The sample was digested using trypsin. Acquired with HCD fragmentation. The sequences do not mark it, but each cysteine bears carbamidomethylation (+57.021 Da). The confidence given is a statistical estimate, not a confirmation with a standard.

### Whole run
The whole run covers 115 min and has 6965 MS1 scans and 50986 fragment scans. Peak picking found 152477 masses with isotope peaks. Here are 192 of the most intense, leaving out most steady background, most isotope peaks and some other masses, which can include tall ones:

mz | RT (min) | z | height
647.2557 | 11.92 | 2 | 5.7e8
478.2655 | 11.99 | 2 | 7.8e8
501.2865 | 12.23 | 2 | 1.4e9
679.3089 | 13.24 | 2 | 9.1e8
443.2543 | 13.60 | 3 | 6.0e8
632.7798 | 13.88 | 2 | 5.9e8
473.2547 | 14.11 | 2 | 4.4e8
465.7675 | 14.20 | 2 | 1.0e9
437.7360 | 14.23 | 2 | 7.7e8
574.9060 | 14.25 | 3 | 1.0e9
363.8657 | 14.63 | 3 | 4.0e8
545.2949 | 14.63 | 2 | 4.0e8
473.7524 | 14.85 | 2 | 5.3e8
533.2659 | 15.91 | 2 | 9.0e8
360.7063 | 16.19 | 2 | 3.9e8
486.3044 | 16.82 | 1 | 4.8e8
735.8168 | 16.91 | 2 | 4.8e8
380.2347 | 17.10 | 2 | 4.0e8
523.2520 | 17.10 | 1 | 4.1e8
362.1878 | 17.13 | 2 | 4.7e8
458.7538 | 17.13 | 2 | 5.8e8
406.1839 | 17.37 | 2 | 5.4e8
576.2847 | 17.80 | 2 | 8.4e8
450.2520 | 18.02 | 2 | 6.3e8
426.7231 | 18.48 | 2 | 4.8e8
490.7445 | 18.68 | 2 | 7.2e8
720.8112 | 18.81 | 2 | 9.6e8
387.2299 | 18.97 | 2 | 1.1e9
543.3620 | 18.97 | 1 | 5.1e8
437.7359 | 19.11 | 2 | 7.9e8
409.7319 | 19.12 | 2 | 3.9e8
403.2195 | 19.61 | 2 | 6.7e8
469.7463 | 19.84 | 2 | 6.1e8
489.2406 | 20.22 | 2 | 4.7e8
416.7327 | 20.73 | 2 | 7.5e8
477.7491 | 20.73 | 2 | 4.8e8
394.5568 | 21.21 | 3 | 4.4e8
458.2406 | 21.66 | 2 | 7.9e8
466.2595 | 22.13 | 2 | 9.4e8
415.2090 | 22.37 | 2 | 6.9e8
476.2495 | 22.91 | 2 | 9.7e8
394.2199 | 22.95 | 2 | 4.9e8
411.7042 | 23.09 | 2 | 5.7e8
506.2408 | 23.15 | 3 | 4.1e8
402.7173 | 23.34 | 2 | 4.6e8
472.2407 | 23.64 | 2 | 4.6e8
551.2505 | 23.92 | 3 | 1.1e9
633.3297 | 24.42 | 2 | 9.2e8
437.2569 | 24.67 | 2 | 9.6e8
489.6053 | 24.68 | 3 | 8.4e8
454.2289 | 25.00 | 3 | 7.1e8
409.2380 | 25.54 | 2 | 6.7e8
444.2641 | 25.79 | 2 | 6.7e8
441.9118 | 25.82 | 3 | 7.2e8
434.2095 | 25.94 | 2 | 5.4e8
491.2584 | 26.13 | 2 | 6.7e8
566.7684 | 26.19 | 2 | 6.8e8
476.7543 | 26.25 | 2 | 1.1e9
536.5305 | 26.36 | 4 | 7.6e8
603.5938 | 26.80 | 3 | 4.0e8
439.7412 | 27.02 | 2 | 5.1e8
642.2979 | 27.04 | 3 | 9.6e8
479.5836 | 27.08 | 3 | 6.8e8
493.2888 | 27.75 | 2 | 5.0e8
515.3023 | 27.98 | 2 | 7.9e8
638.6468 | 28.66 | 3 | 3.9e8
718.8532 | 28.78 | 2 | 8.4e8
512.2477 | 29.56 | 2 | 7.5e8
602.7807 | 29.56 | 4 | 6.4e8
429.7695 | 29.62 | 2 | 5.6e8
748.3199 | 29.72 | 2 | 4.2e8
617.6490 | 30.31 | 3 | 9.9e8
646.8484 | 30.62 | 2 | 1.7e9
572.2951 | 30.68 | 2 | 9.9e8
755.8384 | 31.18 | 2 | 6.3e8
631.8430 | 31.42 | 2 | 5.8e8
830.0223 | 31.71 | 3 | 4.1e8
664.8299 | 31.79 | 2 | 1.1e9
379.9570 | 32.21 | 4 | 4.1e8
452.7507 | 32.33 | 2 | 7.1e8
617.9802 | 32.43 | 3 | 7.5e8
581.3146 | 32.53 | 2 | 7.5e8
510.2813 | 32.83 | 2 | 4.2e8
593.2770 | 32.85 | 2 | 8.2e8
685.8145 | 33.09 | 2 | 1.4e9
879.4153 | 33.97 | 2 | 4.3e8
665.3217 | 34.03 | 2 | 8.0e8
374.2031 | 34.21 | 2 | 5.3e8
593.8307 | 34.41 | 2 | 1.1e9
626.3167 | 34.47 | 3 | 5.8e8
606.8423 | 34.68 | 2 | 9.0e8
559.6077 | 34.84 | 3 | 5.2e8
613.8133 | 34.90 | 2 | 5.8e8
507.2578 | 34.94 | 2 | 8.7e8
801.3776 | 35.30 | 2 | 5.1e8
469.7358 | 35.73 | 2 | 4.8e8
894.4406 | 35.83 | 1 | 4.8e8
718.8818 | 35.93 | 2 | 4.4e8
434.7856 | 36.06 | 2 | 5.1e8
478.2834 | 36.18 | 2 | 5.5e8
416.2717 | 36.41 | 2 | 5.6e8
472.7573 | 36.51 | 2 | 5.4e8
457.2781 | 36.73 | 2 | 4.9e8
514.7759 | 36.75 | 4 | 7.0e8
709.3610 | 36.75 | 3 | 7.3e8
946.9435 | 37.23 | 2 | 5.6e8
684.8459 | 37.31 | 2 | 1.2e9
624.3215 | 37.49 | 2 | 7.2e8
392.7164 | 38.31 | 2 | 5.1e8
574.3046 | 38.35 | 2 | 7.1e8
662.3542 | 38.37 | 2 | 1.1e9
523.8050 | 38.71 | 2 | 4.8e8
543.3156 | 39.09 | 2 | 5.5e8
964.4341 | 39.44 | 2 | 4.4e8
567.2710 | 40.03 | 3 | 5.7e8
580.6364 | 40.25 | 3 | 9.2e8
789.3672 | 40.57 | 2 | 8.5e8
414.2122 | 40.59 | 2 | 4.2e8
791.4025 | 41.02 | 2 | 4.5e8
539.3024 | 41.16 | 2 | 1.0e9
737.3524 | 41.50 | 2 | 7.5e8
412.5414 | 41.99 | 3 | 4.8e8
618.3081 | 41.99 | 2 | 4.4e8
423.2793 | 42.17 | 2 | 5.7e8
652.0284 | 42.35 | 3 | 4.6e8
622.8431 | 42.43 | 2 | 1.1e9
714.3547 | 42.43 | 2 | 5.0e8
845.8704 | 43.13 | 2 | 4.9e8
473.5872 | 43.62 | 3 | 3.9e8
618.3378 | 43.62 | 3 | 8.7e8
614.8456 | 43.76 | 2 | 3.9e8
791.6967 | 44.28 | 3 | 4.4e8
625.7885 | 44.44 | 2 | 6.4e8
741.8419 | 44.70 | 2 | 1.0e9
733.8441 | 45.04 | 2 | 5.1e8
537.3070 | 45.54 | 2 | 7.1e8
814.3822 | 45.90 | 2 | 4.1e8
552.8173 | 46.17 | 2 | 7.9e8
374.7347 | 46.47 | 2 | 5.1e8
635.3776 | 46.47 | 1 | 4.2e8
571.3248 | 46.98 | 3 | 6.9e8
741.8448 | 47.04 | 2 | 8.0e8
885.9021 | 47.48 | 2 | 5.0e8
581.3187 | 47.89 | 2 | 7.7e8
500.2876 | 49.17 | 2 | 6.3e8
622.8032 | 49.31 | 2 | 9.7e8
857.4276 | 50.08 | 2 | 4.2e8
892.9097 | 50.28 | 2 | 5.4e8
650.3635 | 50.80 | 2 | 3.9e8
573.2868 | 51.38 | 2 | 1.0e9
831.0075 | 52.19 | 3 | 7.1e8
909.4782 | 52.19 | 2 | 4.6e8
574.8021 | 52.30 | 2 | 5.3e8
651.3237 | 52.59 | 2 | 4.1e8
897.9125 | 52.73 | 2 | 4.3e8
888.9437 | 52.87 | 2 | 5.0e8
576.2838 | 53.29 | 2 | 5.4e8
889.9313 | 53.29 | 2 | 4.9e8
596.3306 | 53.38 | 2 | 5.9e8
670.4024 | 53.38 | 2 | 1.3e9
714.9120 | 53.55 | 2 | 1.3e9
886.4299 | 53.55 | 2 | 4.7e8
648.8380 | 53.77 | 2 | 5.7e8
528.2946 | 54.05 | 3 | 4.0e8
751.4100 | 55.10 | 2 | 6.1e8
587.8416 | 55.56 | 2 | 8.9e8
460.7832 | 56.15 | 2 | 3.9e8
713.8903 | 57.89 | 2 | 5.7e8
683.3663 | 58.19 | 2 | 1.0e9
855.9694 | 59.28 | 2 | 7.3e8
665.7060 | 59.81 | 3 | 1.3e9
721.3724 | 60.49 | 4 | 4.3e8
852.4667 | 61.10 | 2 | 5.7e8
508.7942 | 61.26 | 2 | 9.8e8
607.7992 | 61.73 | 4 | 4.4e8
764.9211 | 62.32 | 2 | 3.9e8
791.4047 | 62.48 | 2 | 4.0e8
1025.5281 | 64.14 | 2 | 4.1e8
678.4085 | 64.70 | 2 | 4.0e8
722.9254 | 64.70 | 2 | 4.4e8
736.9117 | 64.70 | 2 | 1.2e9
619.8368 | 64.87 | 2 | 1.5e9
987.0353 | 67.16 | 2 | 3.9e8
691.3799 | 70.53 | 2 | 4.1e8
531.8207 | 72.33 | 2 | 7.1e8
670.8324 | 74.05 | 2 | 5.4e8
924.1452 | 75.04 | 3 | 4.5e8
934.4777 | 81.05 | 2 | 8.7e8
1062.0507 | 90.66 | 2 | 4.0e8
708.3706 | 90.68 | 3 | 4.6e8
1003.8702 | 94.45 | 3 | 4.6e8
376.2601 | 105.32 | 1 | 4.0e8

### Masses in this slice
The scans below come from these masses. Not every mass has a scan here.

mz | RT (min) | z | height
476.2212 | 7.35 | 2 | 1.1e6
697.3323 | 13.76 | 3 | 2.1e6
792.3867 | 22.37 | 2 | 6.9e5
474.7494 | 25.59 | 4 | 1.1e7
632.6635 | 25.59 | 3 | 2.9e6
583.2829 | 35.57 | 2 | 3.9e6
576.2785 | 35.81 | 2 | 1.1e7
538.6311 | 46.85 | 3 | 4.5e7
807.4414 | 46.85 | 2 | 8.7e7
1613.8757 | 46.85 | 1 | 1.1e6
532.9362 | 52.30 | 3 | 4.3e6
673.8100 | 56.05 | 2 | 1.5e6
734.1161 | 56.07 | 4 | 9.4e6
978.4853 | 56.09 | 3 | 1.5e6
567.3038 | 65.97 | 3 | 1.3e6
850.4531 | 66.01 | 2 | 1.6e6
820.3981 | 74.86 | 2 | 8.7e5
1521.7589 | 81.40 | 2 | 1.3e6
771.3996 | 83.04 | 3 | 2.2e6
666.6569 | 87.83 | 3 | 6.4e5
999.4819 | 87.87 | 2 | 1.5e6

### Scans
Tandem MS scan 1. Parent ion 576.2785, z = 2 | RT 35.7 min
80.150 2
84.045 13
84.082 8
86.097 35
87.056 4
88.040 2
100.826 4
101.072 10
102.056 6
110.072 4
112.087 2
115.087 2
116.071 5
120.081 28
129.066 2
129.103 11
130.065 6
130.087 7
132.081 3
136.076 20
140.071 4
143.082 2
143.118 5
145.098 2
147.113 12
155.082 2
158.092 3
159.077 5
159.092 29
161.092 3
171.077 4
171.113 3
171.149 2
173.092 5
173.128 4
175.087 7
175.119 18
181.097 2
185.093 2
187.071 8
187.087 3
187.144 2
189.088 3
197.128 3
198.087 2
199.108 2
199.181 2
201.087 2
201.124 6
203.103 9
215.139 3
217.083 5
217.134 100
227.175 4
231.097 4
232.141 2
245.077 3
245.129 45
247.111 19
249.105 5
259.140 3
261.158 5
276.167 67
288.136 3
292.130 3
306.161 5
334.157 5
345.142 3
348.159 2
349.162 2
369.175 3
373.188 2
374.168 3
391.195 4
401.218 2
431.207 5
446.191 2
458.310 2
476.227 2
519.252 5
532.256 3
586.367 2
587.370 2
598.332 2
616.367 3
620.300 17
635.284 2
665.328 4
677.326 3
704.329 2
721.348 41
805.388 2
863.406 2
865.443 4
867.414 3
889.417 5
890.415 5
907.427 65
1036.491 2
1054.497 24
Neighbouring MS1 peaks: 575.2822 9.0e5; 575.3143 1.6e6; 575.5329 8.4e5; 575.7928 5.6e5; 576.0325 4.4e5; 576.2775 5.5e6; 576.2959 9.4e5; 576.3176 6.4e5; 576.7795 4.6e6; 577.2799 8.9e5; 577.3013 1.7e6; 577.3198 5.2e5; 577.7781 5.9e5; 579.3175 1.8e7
Matches:
1. PFWTTQDTR (confidence 99%)
Peak identities: 217.13 (a2), 276.17 (y2), 907.43 (y7), 245.13 (b2), 721.35 (y6), 159.09 (imm. W), 120.08 (imm. F), 1054.50 (y8), 175.12 (y1), 620.30 (y5), 84.05 (imm. Q-NH3), 101.07 (imm. Q), 203.10 (int TT), 519.25 (y4), 890.42 (y7-H2O M+1), 217.08 (int DT), 889.42 (y7-H2O), 306.16 (int FW-CO), 431.21 (b3), 334.16 (int FW), 391.20 (y3), 288.14 (int WT), 158.09 (y1-NH3), 259.14 (y2-NH3), 189.09 (int DT-CO), 345.14 (int TQD), 374.17 (y3-NH3), 532.26 (b4), 112.09 (imm. R-NH3), 88.04 (imm. D), 185.09 (int TT-H2O), 446.19 (int TTQD), 1036.49 (y8-H2O)

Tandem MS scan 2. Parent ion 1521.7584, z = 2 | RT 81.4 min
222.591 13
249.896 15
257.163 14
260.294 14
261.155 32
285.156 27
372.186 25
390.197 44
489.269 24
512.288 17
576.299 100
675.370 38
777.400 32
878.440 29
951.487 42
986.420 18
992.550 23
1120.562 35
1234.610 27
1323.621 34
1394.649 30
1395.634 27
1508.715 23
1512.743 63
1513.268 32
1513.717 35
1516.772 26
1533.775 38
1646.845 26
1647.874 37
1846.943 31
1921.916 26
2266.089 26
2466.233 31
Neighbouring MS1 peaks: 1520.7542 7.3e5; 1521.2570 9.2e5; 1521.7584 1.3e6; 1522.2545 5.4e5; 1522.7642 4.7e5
Matches: unidentified

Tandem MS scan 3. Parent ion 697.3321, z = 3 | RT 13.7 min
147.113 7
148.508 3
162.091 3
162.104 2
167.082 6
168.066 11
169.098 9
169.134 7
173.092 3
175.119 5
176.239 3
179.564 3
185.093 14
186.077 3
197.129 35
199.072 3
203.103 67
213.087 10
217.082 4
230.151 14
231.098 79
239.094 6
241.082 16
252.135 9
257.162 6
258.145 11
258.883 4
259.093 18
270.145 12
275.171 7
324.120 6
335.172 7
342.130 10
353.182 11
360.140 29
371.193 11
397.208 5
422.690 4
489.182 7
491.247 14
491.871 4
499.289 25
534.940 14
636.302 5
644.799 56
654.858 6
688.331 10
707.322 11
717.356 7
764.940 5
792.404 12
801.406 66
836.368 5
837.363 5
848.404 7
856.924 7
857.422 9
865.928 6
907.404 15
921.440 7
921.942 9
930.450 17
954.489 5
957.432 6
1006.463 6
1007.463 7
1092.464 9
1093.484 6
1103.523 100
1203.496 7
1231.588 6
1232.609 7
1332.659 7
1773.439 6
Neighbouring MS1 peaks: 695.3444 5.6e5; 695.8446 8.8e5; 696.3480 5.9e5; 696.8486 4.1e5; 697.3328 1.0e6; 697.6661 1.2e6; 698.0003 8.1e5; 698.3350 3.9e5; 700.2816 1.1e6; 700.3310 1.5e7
Matches:
1. TEEEPATTKPVAESESEQK (confidence 99%)
Peak identities: 1103.52 (y10), 231.10 (b2), 203.10 (a2), 801.41 (y15 2+), 197.13 (int PV), 360.14 (b3), 499.29 (int PATTK), 259.09 (int EE), 930.45 (y17 2+), 241.08 (int EE-H2O), 907.40 (y8), 230.15 (int TK), 491.25 (y4), 270.15 (int PAT), 792.40 (y15-H2O 2+), 707.32 (y6), 258.15 (y2-NH3), 371.19 (int PATT), 342.13 (b3-H2O), 213.09 (b2-H2O), 252.14 (int PAT-H2O), 921.94 (y17-NH3 2+), 169.10 (int PA), 857.42 (y16-H2O 2+ M+1), 489.18 (b4), 717.36 (y13 2+), 856.92 (y16-H2O 2+), 1332.66 (y12), 169.13 (int PV-CO), 275.17 (y2), 147.11 (y1), 1007.46 (y9 M+1), 921.44 (y17-H2O 2+), 257.16 (y2-H2O), 865.93 (y16 2+), 1006.46 (y9), 836.37 (y7), 397.21 (int PVAE), 217.08 (int ES), 173.09 (int AT), 199.07 (int ES-H2O)

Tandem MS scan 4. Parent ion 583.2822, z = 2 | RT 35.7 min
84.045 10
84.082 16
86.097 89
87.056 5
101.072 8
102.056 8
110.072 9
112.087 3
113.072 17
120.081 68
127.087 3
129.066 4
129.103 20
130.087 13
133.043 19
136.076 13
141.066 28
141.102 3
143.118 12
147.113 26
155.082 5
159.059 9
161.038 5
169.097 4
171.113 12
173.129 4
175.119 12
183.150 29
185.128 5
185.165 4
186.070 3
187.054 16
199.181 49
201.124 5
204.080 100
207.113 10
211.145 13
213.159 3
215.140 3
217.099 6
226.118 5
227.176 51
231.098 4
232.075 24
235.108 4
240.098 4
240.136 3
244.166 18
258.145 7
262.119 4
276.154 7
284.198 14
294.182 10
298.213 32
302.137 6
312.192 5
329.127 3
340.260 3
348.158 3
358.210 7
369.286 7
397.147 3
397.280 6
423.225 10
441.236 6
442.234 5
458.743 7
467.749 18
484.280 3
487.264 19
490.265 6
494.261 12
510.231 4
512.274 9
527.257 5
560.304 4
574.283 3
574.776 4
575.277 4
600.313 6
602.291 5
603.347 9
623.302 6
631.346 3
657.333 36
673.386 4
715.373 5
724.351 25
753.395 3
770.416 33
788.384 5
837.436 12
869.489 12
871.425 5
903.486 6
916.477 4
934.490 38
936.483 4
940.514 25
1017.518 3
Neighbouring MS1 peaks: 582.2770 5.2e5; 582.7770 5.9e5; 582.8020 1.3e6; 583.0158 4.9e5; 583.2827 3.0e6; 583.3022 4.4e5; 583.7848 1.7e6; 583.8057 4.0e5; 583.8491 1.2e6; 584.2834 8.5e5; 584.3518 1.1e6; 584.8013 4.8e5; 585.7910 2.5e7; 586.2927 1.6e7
Matches:
1. CAPLTEAFEK (confidence 99%)
Peak identities: 204.08 (a2), 86.10 (imm. L/I), 120.08 (imm. F), 934.49 (y8), 147.11 (y1), 724.35 (y6), 232.08 (b2), 129.10 (y1-H2O), 133.04 (a1), 467.75 (y8 2+), 84.08 (imm. K-NH3), 130.09 (y1-NH3), 494.26 (y4), 837.44 (y7), 423.23 (y3), 294.18 (int PLT-H2O), 84.05 (imm. E-H2O), 512.27 (int PLTEA), 102.06 (imm. E), 258.15 (y2-H2O), 458.74 (y8-H2O 2+), 276.15 (y2), 302.14 (int TEA), 623.30 (y5), 441.24 (int PLTE), 312.19 (int PLT), 916.48 (y8-H2O), 329.13 (b3), 348.16 (int EAF)

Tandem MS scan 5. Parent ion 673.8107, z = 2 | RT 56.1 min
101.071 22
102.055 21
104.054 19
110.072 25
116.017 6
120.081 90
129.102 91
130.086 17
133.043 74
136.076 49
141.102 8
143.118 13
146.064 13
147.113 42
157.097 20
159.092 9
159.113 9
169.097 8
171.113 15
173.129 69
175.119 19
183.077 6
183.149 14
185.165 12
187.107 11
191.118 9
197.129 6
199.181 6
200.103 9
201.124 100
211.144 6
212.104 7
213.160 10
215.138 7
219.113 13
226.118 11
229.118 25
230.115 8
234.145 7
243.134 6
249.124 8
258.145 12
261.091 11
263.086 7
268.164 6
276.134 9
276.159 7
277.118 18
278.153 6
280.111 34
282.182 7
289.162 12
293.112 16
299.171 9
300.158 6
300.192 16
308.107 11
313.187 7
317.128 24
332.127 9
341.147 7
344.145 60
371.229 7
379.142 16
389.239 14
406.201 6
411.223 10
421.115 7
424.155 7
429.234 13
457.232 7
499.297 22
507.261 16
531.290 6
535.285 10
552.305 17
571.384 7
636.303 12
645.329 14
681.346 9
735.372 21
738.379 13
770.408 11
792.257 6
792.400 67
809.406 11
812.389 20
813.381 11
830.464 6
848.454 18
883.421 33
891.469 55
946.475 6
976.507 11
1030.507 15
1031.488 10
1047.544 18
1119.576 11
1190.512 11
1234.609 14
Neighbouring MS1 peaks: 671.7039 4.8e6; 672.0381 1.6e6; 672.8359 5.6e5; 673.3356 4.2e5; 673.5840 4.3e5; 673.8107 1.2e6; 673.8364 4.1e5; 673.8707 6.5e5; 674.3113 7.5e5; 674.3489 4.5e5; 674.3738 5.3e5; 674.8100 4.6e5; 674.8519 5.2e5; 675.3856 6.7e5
Matches:
1. GVCFAMEYLEK (confidence 99%)
Peak identities: 129.10 (a2), 120.08 (imm. F), 133.04 (imm. C(cam)), 136.08 (imm. Y), 147.11 (y1), 883.42 (y7), 317.13 (b3), 102.06 (imm. E), 812.39 (y6), 157.10 (b2), 104.05 (imm. M), 130.09 (y1-NH3), 552.31 (y4), 379.14 (int CFA), 1030.51 (y8), 389.24 (y3), 636.30 (y10-H2O 2+), 258.15 (y2-H2O), 1190.51 (y9), 535.29 (y4-NH3), 332.13 (int AME), 681.35 (y5), 371.23 (y3-H2O), 276.16 (y2), 424.16 (int MEY)
Apparently also in the isolation window: IDDIVFNLENR (2+), giving 175.12 (y1), 229.12 (b2), 289.16 (y2), 344.15 (b3), 457.23 (b4), 531.29 (y4), 645.33 (y5), 792.40 (y6), 891.47 (y7), 1119.58 (y9), 1234.61 (y10)

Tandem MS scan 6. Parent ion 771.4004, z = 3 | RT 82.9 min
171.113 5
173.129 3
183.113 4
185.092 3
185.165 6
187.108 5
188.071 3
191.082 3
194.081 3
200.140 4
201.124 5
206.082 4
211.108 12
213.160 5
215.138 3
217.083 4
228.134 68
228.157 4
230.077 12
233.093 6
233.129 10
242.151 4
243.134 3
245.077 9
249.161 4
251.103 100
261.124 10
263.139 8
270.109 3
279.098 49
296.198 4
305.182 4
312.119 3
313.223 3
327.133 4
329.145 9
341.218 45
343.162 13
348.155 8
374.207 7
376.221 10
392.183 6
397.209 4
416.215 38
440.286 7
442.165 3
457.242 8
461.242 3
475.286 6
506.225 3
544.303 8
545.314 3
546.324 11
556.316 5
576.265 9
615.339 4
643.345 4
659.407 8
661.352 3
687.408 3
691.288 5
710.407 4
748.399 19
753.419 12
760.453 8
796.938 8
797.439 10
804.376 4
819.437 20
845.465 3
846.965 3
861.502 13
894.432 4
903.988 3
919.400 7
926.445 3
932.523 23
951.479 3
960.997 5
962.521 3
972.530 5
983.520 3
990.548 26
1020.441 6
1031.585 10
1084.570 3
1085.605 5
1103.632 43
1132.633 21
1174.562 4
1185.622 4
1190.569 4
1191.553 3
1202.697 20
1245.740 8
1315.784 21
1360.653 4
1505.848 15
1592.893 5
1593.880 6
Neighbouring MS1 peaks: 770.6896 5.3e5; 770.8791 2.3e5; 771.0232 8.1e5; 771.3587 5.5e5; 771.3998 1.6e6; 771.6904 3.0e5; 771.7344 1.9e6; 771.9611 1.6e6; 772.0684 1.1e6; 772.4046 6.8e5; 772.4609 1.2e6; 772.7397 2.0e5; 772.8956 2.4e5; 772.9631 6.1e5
Matches:
1. DYLNDVSPYLTVLAGFKPGDK (confidence 99%)
Peak identities: 251.10 (a2), 279.10 (b2), 416.22 (y4), 932.52 (y9), 1132.63 (y11), 819.44 (y8), 748.40 (y7), 1505.85 (y14), 343.16 (int LND), 753.42 (y14 2+), 1031.59 (y10), 797.44 (y15 2+ M+1), 329.15 (int NDV), 1245.74 (y12), 796.94 (y15 2+), 544.30 (y5), 348.16 (int SPY), 374.21 (int PYL), 392.18 (b3), 1592.89 (y15), 961.00 (y18 2+), 242.15 (int LAG), 903.99 (y17 2+), 270.11 (int PGD), 506.23 (b4), 687.41 (int PYLTVL), 461.24 (int SPYL)
Apparently also in the isolation window: VQLVIETTLAVAGTK (2+), giving 228.13 (b2), 305.18 (y3), 341.22 (b3), 376.22 (y4), 440.29 (b4), 475.29 (y5), 546.32 (y6), 659.41 (y7), 760.45 (y8), 861.50 (y9), 990.55 (y10), 1103.63 (y11), 1202.70 (y12), 1315.78 (y13)

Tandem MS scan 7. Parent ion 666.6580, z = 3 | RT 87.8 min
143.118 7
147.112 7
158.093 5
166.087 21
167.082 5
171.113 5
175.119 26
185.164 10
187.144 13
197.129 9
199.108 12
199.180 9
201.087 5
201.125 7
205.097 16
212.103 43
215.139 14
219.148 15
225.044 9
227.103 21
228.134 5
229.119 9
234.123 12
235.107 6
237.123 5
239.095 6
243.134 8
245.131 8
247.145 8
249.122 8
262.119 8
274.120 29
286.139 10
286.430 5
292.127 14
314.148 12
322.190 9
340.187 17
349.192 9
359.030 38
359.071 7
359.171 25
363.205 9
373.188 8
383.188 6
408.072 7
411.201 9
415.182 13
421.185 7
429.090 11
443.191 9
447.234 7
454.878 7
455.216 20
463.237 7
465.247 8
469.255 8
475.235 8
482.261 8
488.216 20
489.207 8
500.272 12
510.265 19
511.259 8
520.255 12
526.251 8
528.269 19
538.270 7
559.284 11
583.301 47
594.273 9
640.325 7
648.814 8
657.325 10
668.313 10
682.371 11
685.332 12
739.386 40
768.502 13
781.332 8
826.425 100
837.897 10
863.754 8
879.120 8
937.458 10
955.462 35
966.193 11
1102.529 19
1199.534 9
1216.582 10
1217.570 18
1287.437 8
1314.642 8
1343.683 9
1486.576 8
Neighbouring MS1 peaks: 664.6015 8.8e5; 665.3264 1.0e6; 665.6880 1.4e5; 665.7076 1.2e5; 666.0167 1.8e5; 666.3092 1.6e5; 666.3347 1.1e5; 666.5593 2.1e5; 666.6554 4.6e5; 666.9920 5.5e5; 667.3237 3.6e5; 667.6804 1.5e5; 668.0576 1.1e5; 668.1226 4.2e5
Matches:
1. FGSFVFPNFESGVNFFR (confidence 99%)
Peak identities: 826.43 (y7), 583.30 (y4), 739.39 (y6), 955.46 (y8), 274.12 (b3-H2O), 175.12 (y1), 359.17 (int FPN), 488.22 (int PNFE), 1102.53 (y9), 205.10 (b2), 292.13 (b3), 520.26 (b5-H2O), 685.33 (b6), 682.37 (y5), 657.33 (y11 2+), 1216.58 (y10), 937.46 (y8-H2O), 1199.53 (y10-NH3), 322.19 (y2), 469.26 (y3), 648.81 (y11-NH3 2+), 421.19 (b4-H2O), 538.27 (b5), 158.09 (y1-NH3)

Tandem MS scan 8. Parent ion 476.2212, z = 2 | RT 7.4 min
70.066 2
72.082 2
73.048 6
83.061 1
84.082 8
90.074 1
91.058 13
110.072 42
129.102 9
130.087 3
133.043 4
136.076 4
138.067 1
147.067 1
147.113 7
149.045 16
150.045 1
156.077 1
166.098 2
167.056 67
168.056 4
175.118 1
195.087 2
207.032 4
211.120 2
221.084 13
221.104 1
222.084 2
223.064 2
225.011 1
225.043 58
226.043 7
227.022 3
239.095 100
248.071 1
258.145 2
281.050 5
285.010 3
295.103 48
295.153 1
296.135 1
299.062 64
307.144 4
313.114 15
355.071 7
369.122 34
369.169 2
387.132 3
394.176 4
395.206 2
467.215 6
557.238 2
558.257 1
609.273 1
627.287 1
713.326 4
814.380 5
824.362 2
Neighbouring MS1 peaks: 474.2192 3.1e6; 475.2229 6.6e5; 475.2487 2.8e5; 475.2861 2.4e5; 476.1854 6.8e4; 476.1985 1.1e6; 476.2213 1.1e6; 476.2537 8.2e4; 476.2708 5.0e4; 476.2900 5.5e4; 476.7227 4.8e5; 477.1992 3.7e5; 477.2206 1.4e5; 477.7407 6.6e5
Matches:
1. HTGVYSCK (confidence 99%)
Peak identities: 110.07 (imm. H), 129.10 (y1-H2O), 84.08 (imm. K-NH3), 147.11 (y1), 467.22 (p-H2O 2+), 814.38 (y7), 394.18 (y3), 136.08 (imm. Y), 133.04 (imm. C(cam)), 713.33 (y6), 307.14 (y2), 130.09 (y1-NH3), 557.24 (y4), 395.21 (b4), 72.08 (imm. V), 211.12 (a2), 627.29 (b6-H2O), 221.10 (b2-H2O), 296.14 (b3)

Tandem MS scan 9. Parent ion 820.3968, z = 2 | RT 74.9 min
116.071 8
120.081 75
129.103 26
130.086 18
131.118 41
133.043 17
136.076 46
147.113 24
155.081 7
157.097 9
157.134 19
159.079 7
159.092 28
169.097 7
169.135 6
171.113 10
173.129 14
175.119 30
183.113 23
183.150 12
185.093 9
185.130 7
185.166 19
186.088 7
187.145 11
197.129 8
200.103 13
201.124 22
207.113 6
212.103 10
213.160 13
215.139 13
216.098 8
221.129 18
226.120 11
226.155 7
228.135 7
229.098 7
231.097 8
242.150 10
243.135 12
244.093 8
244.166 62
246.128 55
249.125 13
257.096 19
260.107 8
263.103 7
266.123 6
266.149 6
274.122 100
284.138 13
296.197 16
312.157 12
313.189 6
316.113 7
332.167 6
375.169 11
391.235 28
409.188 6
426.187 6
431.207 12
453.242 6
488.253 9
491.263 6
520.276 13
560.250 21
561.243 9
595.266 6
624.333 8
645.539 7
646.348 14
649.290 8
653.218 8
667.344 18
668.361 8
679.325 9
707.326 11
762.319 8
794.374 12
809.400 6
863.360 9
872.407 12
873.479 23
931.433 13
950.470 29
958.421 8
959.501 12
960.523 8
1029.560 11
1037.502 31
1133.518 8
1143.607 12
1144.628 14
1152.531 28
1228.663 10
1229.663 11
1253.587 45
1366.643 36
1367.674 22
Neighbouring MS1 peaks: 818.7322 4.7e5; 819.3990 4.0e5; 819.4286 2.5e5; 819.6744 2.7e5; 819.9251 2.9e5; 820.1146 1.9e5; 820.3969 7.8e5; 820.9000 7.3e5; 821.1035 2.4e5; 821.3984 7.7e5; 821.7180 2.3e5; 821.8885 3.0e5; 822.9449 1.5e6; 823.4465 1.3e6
Matches:
1. ICLTDSPWFEFPK (confidence 99%)
Peak identities: 274.12 (b2), 120.08 (imm. F), 244.17 (y2), 246.13 (a2), 1253.59 (y10), 1366.64 (y11), 1037.50 (y8), 950.47 (y7), 391.24 (y3), 159.09 (imm. W), 1152.53 (y9), 129.10 (y1-H2O), 147.11 (y1), 560.25 (int PWFE), 130.09 (y1-NH3), 667.34 (y5), 133.04 (imm. C(cam)), 520.28 (y4), 431.21 (int PWF), 375.17 (int CLT), 488.25 (b4), 226.16 (y2-H2O)

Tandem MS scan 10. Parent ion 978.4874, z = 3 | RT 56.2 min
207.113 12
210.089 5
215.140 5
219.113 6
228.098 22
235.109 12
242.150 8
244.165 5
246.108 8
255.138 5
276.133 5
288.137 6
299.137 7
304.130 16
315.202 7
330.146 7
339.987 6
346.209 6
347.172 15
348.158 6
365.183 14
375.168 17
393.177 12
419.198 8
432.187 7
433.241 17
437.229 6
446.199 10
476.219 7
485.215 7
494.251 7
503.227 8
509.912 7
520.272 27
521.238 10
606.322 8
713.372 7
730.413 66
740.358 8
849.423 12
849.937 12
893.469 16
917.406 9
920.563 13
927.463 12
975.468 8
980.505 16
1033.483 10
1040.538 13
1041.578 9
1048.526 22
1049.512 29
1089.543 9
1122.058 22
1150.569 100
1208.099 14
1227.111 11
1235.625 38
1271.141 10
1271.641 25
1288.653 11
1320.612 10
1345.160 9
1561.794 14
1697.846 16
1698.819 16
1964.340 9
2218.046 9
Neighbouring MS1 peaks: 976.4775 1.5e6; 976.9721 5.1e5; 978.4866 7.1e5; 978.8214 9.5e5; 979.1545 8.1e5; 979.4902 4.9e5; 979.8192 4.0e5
Matches:
1. ASSFAGIGFGNAGVHLCHGLSYPISSQAK (confidence 99%)
Peak identities: 1150.57 (y22 2+), 730.41 (y7), 1235.63 (y24 2+), 520.27 (y5), 1271.64 (y25 2+ M+1), 1048.53 (y20 2+), 1122.06 (y21 2+), 228.10 (b3-H2O), 375.17 (b4-H2O), 433.24 (y4), 1697.85 (y15), 980.51 (y9), 893.47 (y8), 365.18 (a4), 849.42 (y15 2+), 927.46 (y17 2+), 235.11 (int SF), 393.18 (b4), 207.11 (int SF-CO), 1227.11 (y24-NH3 2+), 521.24 (b6), 1271.14 (y25 2+), 446.20 (b5-H2O), 242.15 (int AGI), 503.23 (b6-H2O), 246.11 (b3), 330.15 (int SYP-H2O), 346.21 (y3), 219.11 (int FA), 348.16 (int SYP), 276.13 (int FAG)

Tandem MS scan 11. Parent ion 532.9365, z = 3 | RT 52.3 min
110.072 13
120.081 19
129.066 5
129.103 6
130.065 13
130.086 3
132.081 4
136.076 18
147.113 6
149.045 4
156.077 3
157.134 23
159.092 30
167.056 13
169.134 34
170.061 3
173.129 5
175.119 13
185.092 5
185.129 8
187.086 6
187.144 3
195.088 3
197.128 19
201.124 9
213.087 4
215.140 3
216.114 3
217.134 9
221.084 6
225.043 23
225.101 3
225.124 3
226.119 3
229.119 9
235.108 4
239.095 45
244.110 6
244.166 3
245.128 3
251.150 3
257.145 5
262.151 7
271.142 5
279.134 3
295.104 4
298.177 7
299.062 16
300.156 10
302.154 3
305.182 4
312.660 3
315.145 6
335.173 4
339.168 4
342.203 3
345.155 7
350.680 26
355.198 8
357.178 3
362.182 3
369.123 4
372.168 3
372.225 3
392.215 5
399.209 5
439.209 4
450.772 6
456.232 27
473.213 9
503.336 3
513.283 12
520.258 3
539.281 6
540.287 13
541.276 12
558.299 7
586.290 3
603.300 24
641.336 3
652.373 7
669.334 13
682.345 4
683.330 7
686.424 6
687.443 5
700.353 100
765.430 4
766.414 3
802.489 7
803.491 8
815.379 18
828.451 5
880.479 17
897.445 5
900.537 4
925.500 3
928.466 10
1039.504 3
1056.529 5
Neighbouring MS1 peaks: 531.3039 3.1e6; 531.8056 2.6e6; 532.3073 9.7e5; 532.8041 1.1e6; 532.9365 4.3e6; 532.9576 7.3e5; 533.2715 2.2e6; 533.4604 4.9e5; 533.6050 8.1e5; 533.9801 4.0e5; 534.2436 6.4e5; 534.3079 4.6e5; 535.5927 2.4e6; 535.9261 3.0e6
Matches:
1. PVTGWQIDPFGHSR (confidence 99%)
Peak identities: 700.35 (y6), 169.13 (a2), 159.09 (imm. W), 456.23 (y4), 350.68 (y6 2+), 603.30 (y5), 197.13 (b2), 120.08 (imm. F), 815.38 (y7), 669.33 (b6), 175.12 (y1), 110.07 (imm. H), 513.28 (a5), 541.28 (b5), 928.47 (y8), 217.13 (int PF-CO), 201.12 (int VT), 473.21 (int TGWQ), 229.12 (int ID), 355.20 (b4), 345.16 (int TGW), 298.18 (b3), 683.33 (y6-NH3), 262.15 (y2), 244.11 (int GW), 315.15 (int WQ), 1056.53 (y9), 399.21 (y3), 897.45 (b8), 173.13 (int VT-CO), 185.09 (int DP-CO), 682.35 (y6-H2O), 439.21 (y4-NH3), 213.09 (int DP), 372.17 (int GWQ), 302.15 (y5 2+), 195.09 (int GH), 245.13 (int PF), 357.18 (int QID), 1039.50 (y9-NH3), 641.34 (a6), 216.11 (int GW-CO)

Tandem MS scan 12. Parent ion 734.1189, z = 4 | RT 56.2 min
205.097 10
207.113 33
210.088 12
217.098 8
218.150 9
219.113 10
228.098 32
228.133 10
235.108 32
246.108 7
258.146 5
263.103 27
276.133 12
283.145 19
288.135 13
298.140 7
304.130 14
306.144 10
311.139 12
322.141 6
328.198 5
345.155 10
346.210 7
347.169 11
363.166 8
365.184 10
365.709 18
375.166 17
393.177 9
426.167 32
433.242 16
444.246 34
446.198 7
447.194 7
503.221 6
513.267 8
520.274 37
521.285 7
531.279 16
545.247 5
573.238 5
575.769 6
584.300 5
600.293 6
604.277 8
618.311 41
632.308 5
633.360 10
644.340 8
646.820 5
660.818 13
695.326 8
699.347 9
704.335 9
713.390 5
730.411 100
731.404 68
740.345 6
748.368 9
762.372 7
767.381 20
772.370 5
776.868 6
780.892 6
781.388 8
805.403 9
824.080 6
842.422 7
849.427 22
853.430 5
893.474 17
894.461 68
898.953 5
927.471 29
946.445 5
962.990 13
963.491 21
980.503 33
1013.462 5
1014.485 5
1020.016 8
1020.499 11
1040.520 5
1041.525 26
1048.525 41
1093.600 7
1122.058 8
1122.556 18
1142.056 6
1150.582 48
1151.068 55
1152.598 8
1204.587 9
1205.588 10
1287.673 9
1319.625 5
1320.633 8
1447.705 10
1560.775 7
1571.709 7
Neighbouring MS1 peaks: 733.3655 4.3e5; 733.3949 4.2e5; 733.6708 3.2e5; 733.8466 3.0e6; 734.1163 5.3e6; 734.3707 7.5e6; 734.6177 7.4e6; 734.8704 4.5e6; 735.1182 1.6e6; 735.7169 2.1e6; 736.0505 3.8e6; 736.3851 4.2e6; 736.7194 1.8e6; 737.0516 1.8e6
Same neutral mass as scan 10, at another charge and at about the same time. The peaks in common include scan 10's y7, y8, y9, y15 2+, y17 2+, y20 2+, y21 2+ and y22 2+.
Matches:
1. ASSFAGIGFGNAGVHLCHGLSYPISSQAK (confidence 99%)
Peak identities: 730.41 (y7), 1151.07 (b23 2+), 1150.58 (y22 2+), 1048.53 (y20 2+), 520.27 (y5), 207.11 (int SF-CO), 980.50 (y9), 235.11 (int SF), 228.10 (b3-H2O), 927.47 (y17 2+), 849.43 (y15 2+), 963.49 (y9-NH3), 767.38 (y22 3+), 365.71 (y7 2+), 1122.56 (y21 2+ M+1), 375.17 (b4-H2O), 893.47 (y8), 433.24 (y4), 304.13 (int SSF-H2O), 962.99 (y18 2+), 288.14 (int SFA-H2O), 276.13 (int FAG), 219.11 (int FA), 1447.71 (y13), 365.18 (a4), 228.13 (int GIG), 205.10 (int GF), 306.14 (int SFA), 633.36 (y6), 748.37 (y21 3+), 699.35 (y20 3+), 218.15 (y2), 393.18 (b4), 1287.67 (y12), 805.40 (b24 3+), 1020.02 (y19 2+), 1122.06 (y21 2+), 363.17 (int SFAG), 217.10 (int SF-H2O), 513.27 (int PISSQ), 781.39 (y14 2+ M+1), 644.34 (y12 2+), 446.20 (b5-H2O), 1093.60 (y10), 246.11 (b3), 1560.78 (y14), 346.21 (y3), 503.22 (b6-H2O), 824.08 (y24 3+), 780.89 (y14 2+), 322.14 (int SSF), 1142.06 (b23-H2O 2+), 898.95 (y16 2+), 328.20 (y3-H2O), 713.39 (y7-NH3), 258.15 (int GLS)

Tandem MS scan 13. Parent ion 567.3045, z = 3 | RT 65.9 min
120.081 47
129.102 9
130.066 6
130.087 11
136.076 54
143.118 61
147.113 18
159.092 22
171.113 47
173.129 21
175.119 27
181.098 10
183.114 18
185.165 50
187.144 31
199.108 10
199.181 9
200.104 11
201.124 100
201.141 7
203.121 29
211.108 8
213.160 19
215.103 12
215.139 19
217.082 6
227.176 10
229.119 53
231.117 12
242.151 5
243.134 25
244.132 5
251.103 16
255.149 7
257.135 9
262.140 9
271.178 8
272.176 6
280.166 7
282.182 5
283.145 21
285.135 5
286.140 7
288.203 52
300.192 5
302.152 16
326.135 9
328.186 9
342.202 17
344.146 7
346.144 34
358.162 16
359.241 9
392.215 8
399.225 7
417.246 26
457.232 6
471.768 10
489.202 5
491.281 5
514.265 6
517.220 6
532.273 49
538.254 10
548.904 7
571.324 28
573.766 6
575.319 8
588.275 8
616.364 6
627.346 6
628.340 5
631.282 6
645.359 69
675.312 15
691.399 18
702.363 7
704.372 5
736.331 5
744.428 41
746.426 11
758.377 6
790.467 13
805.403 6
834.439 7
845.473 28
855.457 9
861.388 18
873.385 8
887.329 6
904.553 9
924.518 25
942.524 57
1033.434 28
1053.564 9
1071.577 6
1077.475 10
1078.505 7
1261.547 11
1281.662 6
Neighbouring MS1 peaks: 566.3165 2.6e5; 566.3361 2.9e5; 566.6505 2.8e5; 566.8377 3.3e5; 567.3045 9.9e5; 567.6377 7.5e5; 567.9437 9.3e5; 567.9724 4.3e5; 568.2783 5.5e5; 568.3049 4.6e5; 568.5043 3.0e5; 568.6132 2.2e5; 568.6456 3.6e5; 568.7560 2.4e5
Matches:
1. AVMVDLEPTVIDEIR (confidence 99%)
Peak identities: 645.36 (y5), 143.12 (a2), 942.52 (y8), 288.20 (y2), 532.27 (y4), 171.11 (b2), 744.43 (y6), 346.14 (int MVD), 845.47 (y7), 175.12 (y1), 417.25 (y3), 924.52 (y8-H2O), 358.16 (int DLE), 302.15 (b3), 471.77 (y8 2+), 1053.56 (y9-H2O), 328.19 (int VDL), 271.18 (y2-NH3), 758.38 (b7), 514.27 (y4-H2O), 457.23 (int VDLE), 1281.66 (y11-H2O), 1071.58 (y9), 627.35 (y5-H2O)
Apparently also in the isolation window: VLEVDIGDWHFEDK (3+), giving 147.11 (y1), 213.16 (b2), 262.14 (y2), 342.20 (b3), 538.25 (y4), 675.31 (y5), 861.39 (y6), 1033.43 (y8), 1261.55 (y10)

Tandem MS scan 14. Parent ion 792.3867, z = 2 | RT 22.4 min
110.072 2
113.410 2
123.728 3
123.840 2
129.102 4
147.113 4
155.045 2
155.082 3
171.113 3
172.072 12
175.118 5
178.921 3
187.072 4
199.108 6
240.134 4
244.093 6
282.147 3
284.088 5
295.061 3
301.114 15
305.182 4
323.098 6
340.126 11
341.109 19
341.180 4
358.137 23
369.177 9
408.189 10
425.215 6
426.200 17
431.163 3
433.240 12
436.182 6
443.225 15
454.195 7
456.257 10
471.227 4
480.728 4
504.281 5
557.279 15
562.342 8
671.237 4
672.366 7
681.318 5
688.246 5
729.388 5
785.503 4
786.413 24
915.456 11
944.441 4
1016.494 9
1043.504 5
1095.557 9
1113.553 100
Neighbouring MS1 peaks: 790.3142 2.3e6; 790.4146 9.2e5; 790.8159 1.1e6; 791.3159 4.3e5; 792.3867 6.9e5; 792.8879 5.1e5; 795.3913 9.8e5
Matches:
1. NGEGLPTEGGPAAGASAK (confidence 99%)
Peak identities: 1113.55 (y13), 786.41 (y10), 358.14 (b4), 341.11 (b4-NH3), 301.11 (b3), 557.28 (y13 2+), 172.07 (b2), 433.24 (y5), 915.46 (y11), 340.13 (b4-H2O), 1016.49 (y12), 1095.56 (y13-H2O), 454.20 (b5-NH3), 672.37 (y8), 244.09 (int GEG), 199.11 (int PT), 729.39 (y9), 284.09 (b3-NH3), 504.28 (y6), 147.11 (y1), 187.07 (int GE), 240.13 (int PAA), 305.18 (y3), 129.10 (y1-H2O), 155.08 (int GP), 171.11 (int GL), 155.05 (b2-NH3)

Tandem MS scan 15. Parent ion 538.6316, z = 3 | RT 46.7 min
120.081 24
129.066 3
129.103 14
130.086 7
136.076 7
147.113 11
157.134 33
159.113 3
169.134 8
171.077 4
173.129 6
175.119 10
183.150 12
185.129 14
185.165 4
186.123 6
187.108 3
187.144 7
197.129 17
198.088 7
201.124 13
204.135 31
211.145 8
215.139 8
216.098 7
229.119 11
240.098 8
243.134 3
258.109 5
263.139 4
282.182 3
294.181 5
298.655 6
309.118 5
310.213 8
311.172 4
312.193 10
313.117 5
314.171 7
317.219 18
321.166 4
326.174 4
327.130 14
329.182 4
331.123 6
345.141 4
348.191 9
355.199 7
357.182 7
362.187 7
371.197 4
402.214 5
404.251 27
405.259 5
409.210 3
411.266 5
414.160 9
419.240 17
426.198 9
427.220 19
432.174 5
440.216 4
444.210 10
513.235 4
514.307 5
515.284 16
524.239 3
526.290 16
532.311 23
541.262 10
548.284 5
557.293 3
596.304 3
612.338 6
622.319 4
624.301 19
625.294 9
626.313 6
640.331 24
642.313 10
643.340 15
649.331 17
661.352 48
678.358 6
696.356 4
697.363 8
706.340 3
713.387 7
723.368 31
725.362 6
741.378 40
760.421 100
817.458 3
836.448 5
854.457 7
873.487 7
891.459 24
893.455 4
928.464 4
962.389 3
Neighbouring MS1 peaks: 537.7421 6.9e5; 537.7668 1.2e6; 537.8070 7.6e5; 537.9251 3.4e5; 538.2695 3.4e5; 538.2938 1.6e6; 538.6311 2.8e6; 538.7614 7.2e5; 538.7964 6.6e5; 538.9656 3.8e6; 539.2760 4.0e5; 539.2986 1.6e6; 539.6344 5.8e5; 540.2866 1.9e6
Matches:
1. VPITDNTIVEQSLGK (confidence 98%)
Peak identities: 760.42 (y7), 661.35 (y6), 741.38 (b7), 204.14 (y2), 723.37 (b7-H2O), 404.25 (y4), 640.33 (b6), 532.31 (y5), 427.22 (int PITD), 317.22 (y3), 197.13 (b2), 526.29 (b5), 515.28 (y5-NH3), 643.34 (y6-H2O), 327.13 (int EQS-H2O), 129.10 (y1-H2O), 201.12 (int SL), 183.15 (int PI-CO), 147.11 (y1), 229.12 (int VE), 444.21 (int ITDN), 312.19 (int PIT), 541.26 (int PITDN), 642.31 (int PITDNT), 169.13 (a2), 211.15 (int PI), 215.14 (int IT), 240.10 (int EQ-H2O), 310.21 (b3), 198.09 (int NT-H2O), 713.39 (a7), 854.46 (b8), 130.09 (y1-NH3), 216.10 (int NT), 187.14 (int IT-CO), 331.12 (int TDN), 173.13 (int SL-CO), 612.34 (a6), 186.12 (y2-H2O), 836.45 (b8-H2O), 258.11 (int EQ), 294.18 (int PIT-H2O), 432.17 (int TDNT), 313.12 (int TDN-H2O), 345.14 (int EQS), 329.18 (int NTI), 622.32 (b6-H2O), 311.17 (int NTI-H2O), 159.11 (y3 2+), 187.11 (y2-NH3)
Apparently also in the isolation window: AIELTEPFR (2+), giving 175.12 (y1), 185.13 (b2), 314.17 (b3), 419.24 (y3), 548.28 (y4), 649.33 (y5), 891.46 (y7)

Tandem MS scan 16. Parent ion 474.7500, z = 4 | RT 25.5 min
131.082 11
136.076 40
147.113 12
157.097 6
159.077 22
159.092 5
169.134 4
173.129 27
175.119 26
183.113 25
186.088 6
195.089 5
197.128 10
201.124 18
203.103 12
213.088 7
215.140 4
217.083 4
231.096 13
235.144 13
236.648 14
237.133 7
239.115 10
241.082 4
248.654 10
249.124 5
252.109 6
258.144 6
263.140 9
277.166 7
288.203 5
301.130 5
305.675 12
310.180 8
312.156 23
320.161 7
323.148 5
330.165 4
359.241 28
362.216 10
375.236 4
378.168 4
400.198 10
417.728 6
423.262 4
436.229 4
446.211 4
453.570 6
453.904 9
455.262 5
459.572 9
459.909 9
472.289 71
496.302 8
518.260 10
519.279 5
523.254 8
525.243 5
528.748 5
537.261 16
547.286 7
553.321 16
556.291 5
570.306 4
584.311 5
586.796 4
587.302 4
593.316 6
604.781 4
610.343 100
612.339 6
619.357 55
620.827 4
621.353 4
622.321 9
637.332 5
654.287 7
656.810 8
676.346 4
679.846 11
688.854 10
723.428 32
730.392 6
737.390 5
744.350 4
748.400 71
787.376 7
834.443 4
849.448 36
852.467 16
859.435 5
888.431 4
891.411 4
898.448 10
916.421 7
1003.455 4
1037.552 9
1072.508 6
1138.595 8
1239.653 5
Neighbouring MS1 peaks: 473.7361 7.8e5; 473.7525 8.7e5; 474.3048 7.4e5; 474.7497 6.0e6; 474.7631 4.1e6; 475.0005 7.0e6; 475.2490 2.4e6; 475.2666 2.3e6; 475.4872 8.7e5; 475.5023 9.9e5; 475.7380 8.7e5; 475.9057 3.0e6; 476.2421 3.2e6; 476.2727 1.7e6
Matches:
1. TGVYVHTTGQELGGHAIR (confidence 99%)
Peak identities: 610.34 (y6), 136.08 (imm. Y), 723.43 (y7), 359.24 (y3), 175.12 (y1), 159.08 (b2), 852.47 (y8), 553.32 (y5), 305.68 (y6 2+), 131.08 (a2), 679.85 (y13-H2O 2+), 362.22 (y7 2+), 248.65 (y4 2+), 898.45 (b9-H2O), 688.85 (y13 2+), 400.20 (int YVH), 1037.55 (y10), 459.91 (y13 3+ M+1), 459.57 (y13 3+), 1138.60 (y11), 496.30 (y4), 320.16 (int GVY), 277.17 (y5 2+), 258.14 (b3), 417.73 (y8-H2O 2+), 252.11 (int GGH), 593.32 (y6-NH3), 323.15 (int GGHA), 1239.65 (y12), 859.44 (b8), 288.20 (y2), 519.28 (y10 2+)
Apparently also in the isolation window: VTEFPVTR (2+), giving 201.12 (b2), 330.17 (b3), 375.24 (y3), 472.29 (y4), 619.36 (y5), 748.40 (y6), 849.45 (y7)

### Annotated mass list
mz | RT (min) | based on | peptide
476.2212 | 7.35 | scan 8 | HTGVYSCK
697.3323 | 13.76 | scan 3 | TEEEPATTKPVAESESEQK
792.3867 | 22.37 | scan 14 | NGEGLPTEGGPAAGASAK
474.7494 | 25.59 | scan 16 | TGVYVHTTGQELGGHAIR
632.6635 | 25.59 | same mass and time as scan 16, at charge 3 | TGVYVHTTGQELGGHAIR
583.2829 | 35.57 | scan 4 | CAPLTEAFEK
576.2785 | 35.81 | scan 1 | PFWTTQDTR
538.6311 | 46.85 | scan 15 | VPITDNTIVEQSLGK
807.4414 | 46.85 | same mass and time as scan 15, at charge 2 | VPITDNTIVEQSLGK
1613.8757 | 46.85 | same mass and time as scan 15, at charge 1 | VPITDNTIVEQSLGK
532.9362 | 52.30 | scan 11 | PVTGWQIDPFGHSR
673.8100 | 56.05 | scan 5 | GVCFAMEYLEK
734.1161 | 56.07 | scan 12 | ASSFAGIGFGNAGVHLCHGLSYPISSQAK
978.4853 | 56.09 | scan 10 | ASSFAGIGFGNAGVHLCHGLSYPISSQAK
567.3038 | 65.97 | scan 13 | AVMVDLEPTVIDEIR
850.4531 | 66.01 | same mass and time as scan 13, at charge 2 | AVMVDLEPTVIDEIR
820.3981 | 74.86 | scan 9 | ICLTDSPWFEFPK
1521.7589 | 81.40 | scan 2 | unlabelled
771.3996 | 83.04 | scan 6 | DYLNDVSPYLTVLAGFKPGDK
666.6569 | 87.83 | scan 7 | FGSFVFPNFESGVNFFR
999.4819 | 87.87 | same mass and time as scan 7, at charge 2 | FGSFVFPNFESGVNFFR